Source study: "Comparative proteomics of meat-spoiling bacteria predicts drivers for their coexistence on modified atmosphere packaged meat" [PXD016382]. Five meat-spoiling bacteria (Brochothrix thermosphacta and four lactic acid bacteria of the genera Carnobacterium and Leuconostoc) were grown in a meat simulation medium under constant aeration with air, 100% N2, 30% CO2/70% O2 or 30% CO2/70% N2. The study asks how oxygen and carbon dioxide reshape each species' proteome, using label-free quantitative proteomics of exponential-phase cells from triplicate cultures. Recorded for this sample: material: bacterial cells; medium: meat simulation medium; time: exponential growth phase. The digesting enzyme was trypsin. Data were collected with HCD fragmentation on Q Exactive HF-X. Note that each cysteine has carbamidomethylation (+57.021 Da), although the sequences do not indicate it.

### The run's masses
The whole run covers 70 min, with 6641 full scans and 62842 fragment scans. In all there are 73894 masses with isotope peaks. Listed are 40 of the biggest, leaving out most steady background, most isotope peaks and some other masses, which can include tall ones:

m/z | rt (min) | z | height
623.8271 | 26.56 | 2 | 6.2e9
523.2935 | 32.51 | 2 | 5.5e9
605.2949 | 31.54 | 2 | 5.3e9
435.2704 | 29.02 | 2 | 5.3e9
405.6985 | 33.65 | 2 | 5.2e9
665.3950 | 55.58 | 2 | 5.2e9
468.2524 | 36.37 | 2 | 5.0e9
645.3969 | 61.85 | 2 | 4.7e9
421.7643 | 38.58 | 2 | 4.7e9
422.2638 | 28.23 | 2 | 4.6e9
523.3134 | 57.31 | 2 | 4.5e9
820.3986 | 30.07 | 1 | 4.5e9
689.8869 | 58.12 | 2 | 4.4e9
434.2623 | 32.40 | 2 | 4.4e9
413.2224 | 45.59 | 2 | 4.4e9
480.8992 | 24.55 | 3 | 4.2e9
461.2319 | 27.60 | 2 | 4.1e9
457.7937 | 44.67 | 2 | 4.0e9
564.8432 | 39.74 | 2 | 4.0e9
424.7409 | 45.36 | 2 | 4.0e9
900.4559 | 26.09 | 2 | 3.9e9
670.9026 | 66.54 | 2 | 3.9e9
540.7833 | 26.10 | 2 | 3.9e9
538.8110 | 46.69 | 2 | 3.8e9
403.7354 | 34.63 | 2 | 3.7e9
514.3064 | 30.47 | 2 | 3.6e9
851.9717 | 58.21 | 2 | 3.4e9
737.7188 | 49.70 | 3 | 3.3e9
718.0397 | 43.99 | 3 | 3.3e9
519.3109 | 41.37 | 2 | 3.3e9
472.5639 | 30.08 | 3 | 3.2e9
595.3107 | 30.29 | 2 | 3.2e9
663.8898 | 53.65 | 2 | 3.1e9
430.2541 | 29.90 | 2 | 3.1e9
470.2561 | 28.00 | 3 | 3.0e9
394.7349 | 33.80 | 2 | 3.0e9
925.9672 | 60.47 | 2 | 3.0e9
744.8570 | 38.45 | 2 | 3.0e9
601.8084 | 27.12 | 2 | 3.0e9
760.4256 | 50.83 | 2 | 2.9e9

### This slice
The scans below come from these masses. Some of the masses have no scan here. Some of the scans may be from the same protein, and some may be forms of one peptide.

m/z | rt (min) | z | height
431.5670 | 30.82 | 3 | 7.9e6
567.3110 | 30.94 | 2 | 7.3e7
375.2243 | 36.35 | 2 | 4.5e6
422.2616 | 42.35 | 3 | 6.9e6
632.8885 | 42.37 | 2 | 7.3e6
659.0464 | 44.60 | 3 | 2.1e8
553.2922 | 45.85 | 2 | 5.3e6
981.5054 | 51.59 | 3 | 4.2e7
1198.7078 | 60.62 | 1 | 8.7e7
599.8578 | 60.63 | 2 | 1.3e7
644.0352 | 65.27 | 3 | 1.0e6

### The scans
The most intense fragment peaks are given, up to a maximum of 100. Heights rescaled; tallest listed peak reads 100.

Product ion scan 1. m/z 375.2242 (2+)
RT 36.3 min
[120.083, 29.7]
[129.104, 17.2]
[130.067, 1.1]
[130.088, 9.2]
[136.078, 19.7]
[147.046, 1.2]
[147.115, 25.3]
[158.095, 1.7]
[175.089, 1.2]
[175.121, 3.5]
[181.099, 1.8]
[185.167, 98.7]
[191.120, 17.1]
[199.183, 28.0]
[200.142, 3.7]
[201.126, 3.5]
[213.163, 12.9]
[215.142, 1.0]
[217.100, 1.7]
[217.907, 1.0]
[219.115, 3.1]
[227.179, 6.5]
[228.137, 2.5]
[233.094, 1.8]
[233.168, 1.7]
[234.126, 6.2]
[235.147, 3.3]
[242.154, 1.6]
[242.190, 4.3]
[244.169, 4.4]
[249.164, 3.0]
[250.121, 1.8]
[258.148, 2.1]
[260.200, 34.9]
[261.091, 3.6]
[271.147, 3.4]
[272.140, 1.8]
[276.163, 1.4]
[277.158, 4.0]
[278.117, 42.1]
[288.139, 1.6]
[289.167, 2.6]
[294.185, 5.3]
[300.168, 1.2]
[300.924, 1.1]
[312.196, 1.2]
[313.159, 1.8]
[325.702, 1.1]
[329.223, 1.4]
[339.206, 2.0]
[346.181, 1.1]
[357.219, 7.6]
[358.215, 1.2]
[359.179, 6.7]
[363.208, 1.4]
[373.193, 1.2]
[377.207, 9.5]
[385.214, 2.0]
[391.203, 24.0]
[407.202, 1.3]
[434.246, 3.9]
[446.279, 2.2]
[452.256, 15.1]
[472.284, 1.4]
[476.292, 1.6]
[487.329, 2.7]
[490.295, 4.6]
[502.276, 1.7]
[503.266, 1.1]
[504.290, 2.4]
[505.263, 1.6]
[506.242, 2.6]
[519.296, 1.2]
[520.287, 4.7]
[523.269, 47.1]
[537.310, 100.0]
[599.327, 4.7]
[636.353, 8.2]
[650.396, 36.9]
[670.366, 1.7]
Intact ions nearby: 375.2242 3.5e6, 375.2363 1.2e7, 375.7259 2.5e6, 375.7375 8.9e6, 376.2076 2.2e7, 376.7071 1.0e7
Peptide call: IIFSGGR - 60%; else something else - 40%
Marked peaks:
| m/z | ion |
|---|---|
| 175.12 | y1+ |
| 289.17 | y3+ |
| 523.27 | y5+ |
| 636.35 | y6+ |
| 227.18 | b2+ |
| 158.10 | y1-NH3+ |
| 272.14 | y3-NH3+ |
| 505.26 | y5-H2O+ |
| 506.24 | y5-NH3+ |
| 199.18 | a2+ |
| 120.08 | imm F |

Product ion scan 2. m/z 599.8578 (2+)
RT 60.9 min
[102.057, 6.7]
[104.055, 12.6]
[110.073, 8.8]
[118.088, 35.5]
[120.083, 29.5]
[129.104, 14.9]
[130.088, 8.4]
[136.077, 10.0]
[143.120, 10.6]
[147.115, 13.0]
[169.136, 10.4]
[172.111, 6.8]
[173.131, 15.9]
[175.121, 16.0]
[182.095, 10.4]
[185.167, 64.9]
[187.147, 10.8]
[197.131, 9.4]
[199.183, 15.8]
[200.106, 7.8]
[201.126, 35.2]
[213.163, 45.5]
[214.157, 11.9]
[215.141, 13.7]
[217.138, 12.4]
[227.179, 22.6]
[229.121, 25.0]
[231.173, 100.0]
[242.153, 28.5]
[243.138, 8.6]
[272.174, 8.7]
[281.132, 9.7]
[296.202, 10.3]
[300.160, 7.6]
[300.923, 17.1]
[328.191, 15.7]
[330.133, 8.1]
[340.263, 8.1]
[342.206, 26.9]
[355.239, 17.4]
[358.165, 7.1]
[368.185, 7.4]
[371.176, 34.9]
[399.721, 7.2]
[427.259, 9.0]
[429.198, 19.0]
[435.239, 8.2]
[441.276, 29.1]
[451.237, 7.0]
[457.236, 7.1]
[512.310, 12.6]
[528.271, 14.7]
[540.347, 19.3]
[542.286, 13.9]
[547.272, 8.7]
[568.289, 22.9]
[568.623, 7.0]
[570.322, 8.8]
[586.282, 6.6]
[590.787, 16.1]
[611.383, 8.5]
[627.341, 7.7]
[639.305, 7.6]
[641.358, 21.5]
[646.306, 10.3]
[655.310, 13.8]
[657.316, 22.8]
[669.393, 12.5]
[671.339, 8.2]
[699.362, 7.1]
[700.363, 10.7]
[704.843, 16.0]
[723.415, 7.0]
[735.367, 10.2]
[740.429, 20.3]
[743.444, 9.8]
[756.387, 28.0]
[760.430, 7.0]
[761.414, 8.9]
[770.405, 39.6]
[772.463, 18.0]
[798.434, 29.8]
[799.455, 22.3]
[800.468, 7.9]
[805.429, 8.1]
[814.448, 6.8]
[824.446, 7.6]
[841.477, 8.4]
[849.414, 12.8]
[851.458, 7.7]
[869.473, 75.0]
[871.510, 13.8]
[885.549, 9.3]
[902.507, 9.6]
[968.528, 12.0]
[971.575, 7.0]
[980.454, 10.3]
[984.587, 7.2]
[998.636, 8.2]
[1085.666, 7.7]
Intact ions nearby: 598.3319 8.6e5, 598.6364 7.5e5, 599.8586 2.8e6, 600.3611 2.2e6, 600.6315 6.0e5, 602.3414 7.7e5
Peptide call: LVEVVEEAVIV - 99%
Protein: Small ribosomal subunit protein uS17 (rpsQ, A0AAW9K3Z4)
Marked peaks:
| m/z | ion |
|---|---|
| 118.09 | y1+ |
| 231.17 | y2+ |
| 213.16 | b2+ |
| 342.21 | b3+ |
| 441.28 | b4+ |
| 540.35 | b5+ |
| 669.39 | b6+ |
| 798.43 | b7+ |
| 869.47 | b8+ |
| 512.31 | y5-H2O+ |
| 641.36 | y6-H2O+ |
| 740.43 | y7-H2O+ |
| 851.46 | b8-H2O+ |
| 185.17 | a2+ |
| 841.48 | a8+ |
| 300.16 | int(EAV) |
| 328.19 | int(VEV) |
| 330.13 | int(EEA) |
| 358.17 | int(VEE) |
| 427.26 | int(VEVV) |
| 457.24 | int(EVVE) |
| 102.06 | imm E |
Probable second peptide in the scan: LSLLENVIGIK (2+), giving y1+ 147.12, b2+ 201.13, y7+ 772.46, y8+ 885.55, y9+ 998.64, y10+ 1085.67

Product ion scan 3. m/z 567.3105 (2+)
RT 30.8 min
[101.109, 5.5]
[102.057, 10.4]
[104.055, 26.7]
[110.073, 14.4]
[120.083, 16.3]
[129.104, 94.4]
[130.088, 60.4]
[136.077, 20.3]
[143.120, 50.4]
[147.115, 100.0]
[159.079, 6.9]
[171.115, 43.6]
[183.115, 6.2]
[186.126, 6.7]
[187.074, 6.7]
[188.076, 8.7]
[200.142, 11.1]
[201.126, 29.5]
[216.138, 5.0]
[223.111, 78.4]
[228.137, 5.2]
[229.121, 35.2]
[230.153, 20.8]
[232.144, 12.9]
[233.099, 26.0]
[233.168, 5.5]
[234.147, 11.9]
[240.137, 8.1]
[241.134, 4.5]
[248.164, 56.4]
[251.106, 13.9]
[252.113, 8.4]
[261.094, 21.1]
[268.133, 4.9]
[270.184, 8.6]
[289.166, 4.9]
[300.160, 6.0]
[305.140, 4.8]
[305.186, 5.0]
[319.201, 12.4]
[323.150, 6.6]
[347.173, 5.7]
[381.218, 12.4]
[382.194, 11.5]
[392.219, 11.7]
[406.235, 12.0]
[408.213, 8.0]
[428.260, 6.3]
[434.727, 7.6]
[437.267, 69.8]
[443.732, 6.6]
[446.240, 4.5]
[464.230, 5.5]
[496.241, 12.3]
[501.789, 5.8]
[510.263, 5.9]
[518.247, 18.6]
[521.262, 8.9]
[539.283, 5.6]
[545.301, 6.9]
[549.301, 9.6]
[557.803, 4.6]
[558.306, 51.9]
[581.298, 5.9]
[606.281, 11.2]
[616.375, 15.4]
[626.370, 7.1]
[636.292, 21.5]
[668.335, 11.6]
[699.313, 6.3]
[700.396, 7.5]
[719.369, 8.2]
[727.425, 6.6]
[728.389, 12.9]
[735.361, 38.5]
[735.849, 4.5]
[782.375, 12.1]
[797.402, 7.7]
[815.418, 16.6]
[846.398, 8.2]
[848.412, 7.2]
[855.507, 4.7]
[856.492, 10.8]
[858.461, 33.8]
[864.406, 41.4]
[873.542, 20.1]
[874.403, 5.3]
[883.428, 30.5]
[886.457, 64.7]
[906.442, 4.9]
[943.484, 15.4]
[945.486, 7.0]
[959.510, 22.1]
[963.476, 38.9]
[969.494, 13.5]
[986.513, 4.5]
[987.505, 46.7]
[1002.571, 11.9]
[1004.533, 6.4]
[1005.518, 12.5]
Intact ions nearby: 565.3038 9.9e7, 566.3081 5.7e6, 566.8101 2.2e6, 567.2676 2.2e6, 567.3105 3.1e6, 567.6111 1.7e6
Peptide call: METRPLSATK - 99%
Protein: Small ribosomal subunit protein uS17 (rpsQ, A0AAW9K3Z4)
Marked peaks:
| m/z | ion |
|---|---|
| 147.12 | y1+ |
| 248.16 | y2+ |
| 319.20 | y3+ |
| 406.24 | y4+ |
| 616.38 | y6+ |
| 437.27 | y8++ |
| 1002.57 | y9+ |
| 501.79 | y9++ |
| 261.09 | b2+ |
| 518.25 | b4+ |
| 728.39 | b6+ |
| 815.42 | b7+ |
| 408.21 | b7++ |
| 886.46 | b8+ |
| 443.73 | b8++ |
| 987.51 | b9+ |
| 129.10 | y1-H2O+ |
| 130.09 | y1-NH3+ |
| 230.15 | y2-H2O+ |
| 856.49 | y8-NH3+ |
| 428.26 | y8-H2O++ |
| 797.40 | b7-H2O+ |
| 434.73 | b8-H2O++ |
| 969.49 | b9-H2O+ |
| 233.10 | a2+ |
| 858.46 | a8+ |
| 959.51 | a9+ |
| 558.31 | p-H2O++ |
| 159.08 | int(SA) |
| 183.12 | int(LS-H2O) |
| 201.13 | int(LS) |
| 101.11 | imm K |
| 102.06 | imm E |
| 104.06 | imm M |

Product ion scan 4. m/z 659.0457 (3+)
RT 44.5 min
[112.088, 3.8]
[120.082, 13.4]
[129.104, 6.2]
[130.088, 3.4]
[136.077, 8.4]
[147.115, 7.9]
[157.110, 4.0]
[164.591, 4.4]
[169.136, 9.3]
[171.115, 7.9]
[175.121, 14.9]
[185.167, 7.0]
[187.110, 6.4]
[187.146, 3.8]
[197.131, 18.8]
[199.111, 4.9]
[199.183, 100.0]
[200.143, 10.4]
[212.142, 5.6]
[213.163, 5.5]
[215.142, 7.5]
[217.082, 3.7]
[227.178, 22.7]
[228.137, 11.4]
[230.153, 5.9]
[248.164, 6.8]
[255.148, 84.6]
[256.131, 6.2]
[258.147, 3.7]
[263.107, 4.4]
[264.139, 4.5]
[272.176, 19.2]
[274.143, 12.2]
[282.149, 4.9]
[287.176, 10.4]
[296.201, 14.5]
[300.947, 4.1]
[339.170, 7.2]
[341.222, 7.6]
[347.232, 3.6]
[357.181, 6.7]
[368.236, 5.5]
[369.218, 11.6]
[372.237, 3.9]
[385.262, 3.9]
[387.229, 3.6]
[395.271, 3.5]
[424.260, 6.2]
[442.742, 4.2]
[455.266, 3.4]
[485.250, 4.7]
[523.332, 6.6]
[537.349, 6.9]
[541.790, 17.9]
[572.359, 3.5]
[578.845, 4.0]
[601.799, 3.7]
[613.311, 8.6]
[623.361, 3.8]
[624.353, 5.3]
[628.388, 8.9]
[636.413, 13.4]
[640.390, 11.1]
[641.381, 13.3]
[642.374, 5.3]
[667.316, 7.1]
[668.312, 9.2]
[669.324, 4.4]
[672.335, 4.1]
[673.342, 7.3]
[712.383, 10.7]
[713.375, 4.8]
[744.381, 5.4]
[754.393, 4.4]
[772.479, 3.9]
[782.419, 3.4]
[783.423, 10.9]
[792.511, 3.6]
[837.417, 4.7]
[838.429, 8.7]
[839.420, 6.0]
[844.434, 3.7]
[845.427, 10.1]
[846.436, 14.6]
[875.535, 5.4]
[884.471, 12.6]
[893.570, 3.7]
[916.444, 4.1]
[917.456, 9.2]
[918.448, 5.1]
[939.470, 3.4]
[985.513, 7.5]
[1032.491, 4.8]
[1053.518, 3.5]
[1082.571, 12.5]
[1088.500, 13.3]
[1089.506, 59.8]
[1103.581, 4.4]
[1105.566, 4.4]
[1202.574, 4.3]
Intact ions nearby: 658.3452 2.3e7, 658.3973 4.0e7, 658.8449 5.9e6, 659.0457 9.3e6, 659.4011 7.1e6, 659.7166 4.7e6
Peptide call: not identified

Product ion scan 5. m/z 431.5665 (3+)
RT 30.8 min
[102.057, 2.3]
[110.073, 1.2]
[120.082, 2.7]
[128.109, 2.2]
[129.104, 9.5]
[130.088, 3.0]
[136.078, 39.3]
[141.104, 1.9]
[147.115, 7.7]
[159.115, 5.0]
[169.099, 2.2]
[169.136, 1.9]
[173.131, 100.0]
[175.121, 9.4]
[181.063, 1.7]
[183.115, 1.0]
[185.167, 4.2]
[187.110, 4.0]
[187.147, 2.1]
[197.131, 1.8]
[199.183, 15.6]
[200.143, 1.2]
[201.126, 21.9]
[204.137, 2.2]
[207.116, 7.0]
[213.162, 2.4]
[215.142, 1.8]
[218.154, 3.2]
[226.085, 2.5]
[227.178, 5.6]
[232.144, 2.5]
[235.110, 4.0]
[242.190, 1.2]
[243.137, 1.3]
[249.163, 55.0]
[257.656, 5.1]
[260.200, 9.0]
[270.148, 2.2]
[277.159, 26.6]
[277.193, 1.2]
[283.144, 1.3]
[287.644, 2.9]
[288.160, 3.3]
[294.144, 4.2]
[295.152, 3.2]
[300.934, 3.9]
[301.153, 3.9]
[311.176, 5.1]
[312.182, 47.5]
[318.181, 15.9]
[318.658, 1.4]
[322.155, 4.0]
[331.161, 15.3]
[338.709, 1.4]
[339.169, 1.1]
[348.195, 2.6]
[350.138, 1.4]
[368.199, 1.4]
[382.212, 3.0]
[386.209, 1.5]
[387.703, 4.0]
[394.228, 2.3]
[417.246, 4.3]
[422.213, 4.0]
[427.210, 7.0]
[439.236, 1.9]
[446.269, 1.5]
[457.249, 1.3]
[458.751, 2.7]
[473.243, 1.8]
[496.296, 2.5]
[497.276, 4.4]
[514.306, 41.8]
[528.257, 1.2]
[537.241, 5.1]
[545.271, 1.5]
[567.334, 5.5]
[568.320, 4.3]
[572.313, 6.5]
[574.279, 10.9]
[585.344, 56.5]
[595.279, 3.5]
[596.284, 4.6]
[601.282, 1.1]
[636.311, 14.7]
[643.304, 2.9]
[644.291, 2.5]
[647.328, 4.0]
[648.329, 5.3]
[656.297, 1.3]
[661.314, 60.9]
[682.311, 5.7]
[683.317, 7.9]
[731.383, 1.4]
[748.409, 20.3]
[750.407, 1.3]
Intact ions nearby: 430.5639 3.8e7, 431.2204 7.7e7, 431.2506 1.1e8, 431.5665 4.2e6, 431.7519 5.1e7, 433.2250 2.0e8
Peptide call: unassigned

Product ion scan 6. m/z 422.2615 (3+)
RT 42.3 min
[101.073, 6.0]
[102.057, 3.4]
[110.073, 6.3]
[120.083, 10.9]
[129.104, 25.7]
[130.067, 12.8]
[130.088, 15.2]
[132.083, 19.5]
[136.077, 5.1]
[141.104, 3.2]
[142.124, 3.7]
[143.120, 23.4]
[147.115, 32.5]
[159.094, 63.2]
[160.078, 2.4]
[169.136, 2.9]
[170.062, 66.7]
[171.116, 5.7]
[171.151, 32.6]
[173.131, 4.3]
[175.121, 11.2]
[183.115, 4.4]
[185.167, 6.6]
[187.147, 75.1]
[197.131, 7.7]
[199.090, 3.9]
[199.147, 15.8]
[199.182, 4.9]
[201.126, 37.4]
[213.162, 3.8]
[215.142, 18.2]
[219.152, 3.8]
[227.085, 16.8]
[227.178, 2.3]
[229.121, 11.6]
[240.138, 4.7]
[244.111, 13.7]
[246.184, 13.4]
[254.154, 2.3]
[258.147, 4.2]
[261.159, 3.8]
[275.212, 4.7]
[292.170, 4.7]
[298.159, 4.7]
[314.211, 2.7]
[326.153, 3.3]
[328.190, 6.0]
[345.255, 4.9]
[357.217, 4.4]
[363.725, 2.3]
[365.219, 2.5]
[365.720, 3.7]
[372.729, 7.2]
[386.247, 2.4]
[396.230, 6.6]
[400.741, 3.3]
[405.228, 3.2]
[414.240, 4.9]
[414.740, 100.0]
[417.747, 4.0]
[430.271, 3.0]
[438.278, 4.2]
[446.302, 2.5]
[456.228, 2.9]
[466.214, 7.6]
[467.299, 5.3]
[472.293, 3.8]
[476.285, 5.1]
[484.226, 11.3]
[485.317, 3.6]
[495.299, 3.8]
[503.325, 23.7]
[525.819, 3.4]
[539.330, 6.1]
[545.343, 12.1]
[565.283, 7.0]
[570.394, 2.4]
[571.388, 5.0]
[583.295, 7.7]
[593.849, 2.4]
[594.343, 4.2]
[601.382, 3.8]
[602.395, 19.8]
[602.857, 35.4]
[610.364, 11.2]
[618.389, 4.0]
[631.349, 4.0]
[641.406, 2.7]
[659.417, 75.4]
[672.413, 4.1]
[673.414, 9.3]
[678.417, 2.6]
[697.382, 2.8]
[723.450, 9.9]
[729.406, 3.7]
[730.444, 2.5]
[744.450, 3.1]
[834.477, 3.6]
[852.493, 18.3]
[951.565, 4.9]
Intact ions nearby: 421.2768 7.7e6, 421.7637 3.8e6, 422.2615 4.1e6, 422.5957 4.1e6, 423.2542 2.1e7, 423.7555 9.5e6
Peptide call: TIVVEIATYKK - 99%
Protein: Small ribosomal subunit protein uS17 (rpsQ, A0AAW9K3Z4)
Marked peaks:
| m/z | ion |
|---|---|
| 147.12 | y1+ |
| 275.21 | y2+ |
| 438.28 | y3+ |
| 539.33 | y4+ |
| 610.36 | y5+ |
| 723.45 | y6+ |
| 852.49 | y7+ |
| 951.57 | y8+ |
| 476.29 | y8++ |
| 525.82 | y9++ |
| 215.14 | b2+ |
| 314.21 | b3+ |
| 129.10 | y1-H2O+ |
| 130.09 | y1-NH3+ |
| 261.16 | y4-H2O++ |
| 834.48 | y7-H2O+ |
| 417.75 | y7-H2O++ |
| 197.13 | b2-H2O+ |
| 187.15 | a2+ |
| 328.19 | int(VVE) |
| 102.06 | imm E |
| 136.08 | imm Y |
Probable second peptide in the scan: WGVGTVVK (2+), giving b2+ 244.11, y2+ 246.18, y3+ 345.26, y4+ 446.30, y5+ 503.33, y6+ 602.40, y7+ 659.42

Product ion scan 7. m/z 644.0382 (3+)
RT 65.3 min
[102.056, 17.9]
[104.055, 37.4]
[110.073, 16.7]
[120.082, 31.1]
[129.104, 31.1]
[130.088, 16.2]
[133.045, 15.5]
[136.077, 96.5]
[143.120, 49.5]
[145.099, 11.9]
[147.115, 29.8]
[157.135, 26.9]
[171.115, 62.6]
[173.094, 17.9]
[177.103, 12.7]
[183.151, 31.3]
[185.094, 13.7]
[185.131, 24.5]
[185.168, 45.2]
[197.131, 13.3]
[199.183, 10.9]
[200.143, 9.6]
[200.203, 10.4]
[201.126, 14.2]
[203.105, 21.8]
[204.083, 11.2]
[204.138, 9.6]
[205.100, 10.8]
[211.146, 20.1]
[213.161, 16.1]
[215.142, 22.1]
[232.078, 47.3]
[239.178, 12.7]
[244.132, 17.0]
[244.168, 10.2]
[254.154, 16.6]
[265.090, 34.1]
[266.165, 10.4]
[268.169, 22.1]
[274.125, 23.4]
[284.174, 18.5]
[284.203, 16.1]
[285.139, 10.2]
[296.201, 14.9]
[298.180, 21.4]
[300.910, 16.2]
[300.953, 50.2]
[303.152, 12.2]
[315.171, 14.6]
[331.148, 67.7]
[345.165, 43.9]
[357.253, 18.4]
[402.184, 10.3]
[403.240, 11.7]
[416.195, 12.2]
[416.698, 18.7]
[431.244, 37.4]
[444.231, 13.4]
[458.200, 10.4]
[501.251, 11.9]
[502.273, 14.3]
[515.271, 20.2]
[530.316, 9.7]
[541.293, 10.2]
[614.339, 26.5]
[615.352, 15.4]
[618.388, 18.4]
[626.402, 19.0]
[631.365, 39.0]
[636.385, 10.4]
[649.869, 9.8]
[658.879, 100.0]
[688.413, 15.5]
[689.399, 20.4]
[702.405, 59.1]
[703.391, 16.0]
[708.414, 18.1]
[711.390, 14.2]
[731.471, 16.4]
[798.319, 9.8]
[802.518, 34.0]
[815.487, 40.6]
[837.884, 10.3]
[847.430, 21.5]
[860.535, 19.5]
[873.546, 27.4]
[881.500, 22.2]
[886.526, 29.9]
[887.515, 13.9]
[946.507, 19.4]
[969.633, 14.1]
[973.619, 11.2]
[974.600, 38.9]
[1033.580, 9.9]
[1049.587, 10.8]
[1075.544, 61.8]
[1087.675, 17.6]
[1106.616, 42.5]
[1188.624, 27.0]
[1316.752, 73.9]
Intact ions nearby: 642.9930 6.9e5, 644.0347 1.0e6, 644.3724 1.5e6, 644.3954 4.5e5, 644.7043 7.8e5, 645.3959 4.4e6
Peptide call: VAICAVPLGYALATVFHK - 99%
Protein: PTS fructose transporter subunit IIC (RAK27_10700, A0AAW9JRK9)
Marked peaks:
| m/z | ion |
|---|---|
| 147.12 | y1+ |
| 284.17 | y2+ |
| 431.24 | y3+ |
| 530.32 | y4+ |
| 631.37 | y5+ |
| 702.41 | y6+ |
| 815.49 | y7+ |
| 886.53 | y8+ |
| 1049.59 | y9+ |
| 1106.62 | y10+ |
| 1316.75 | y12+ |
| 658.88 | y12++ |
| 708.41 | y13++ |
| 171.12 | b2+ |
| 284.20 | b3+ |
| 444.23 | b4+ |
| 515.27 | b5+ |
| 614.34 | b6+ |
| 711.39 | b7+ |
| 881.50 | b9+ |
| 129.10 | y1-H2O+ |
| 130.09 | y1-NH3+ |
| 266.17 | y2-H2O+ |
| 649.87 | y12-H2O++ |
| 143.12 | a2+ |
| 268.17 | int(AVP) |
| 331.15 | int(CAV) |
| 345.17 | int(AIC) |
| 502.27 | int(PLGYA) |
| 110.07 | imm H |
| 120.08 | imm F |
| 133.05 | imm C(cam) |
| 136.08 | imm Y |

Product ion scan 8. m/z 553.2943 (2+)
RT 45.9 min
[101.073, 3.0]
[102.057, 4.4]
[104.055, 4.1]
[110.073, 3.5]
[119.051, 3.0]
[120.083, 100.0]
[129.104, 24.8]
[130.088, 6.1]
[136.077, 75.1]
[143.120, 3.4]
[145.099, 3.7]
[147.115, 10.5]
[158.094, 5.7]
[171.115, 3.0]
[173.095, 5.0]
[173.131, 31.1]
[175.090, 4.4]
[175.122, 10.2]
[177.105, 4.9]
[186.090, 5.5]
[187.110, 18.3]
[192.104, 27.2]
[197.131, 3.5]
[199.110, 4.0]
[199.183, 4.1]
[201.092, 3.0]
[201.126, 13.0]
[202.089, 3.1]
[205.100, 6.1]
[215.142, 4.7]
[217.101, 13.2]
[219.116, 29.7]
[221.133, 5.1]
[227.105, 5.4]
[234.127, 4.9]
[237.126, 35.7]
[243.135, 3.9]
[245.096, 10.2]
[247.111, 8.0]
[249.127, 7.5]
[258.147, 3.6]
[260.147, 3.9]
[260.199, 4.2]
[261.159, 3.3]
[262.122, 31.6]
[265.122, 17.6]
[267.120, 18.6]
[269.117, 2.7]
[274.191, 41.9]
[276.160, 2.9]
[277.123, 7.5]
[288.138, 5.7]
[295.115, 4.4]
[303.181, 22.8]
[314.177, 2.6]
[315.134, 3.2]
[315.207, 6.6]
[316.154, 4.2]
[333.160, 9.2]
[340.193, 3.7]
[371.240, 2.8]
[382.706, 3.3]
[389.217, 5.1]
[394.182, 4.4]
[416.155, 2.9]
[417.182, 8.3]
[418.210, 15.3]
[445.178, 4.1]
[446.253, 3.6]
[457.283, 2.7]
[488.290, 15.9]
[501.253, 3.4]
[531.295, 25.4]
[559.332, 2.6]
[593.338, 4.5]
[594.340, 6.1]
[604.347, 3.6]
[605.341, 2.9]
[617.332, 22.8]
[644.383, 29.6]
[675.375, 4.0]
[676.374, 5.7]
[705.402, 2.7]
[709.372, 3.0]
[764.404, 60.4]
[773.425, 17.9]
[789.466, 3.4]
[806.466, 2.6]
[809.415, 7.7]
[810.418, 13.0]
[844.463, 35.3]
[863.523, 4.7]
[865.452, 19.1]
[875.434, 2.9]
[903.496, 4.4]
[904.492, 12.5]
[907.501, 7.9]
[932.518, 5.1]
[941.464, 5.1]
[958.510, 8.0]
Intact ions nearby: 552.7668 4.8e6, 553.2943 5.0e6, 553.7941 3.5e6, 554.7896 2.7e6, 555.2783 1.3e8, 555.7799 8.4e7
Peptide call: FNAELLDAGR - 99%
Protein: PTS fructose transporter subunit IIC (RAK27_10700, A0AAW9JRK9)
Marked peaks:
| m/z | ion |
|---|---|
| 175.12 | y1+ |
| 303.18 | y3+ |
| 418.21 | y4+ |
| 531.30 | y5+ |
| 644.38 | y6+ |
| 773.43 | y7+ |
| 844.46 | y8+ |
| 958.51 | y9+ |
| 262.12 | b2+ |
| 333.16 | b3+ |
| 158.09 | y1-NH3+ |
| 314.18 | y6-NH3++ |
| 245.10 | b2-NH3+ |
| 445.18 | b4-NH3+ |
| 234.13 | a2+ |
| 315.13 | int(NAE) |
| 102.06 | imm E |
| 120.08 | imm F |

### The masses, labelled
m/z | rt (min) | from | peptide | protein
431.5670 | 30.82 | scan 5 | unknown | -
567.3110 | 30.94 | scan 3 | METRPLSATK | rpsQ
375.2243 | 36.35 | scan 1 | IIFSGGR (uncertain) | -
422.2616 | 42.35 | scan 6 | TIVVEIATYKK | rpsQ
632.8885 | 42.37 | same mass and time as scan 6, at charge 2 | TIVVEIATYKK | rpsQ
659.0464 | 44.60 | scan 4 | unknown | -
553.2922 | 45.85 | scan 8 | FNAELLDAGR | PTS fructose transporter subunit IIC (A0AAW9JRK9)
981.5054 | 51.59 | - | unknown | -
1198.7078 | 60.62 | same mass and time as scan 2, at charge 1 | LVEVVEEAVIV | rpsQ
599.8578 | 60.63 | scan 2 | LVEVVEEAVIV | rpsQ
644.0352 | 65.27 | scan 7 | VAICAVPLGYALATVFHK | PTS fructose transporter subunit IIC (A0AAW9JRK9)

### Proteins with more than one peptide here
- Scans 2, 3 and 6: 3 peptides of Small ribosomal subunit protein uS17 (rpsQ, A0AAW9K3Z4). These scans cover residues 23-33, 65-74 and 78-88 of its 88 residues.
- Scans 7 and 8: 2 peptides of PTS fructose transporter subunit IIC (RAK27_10700, A0AAW9JRK9). These scans cover residues 228-245 and 248-257 of its 367 residues.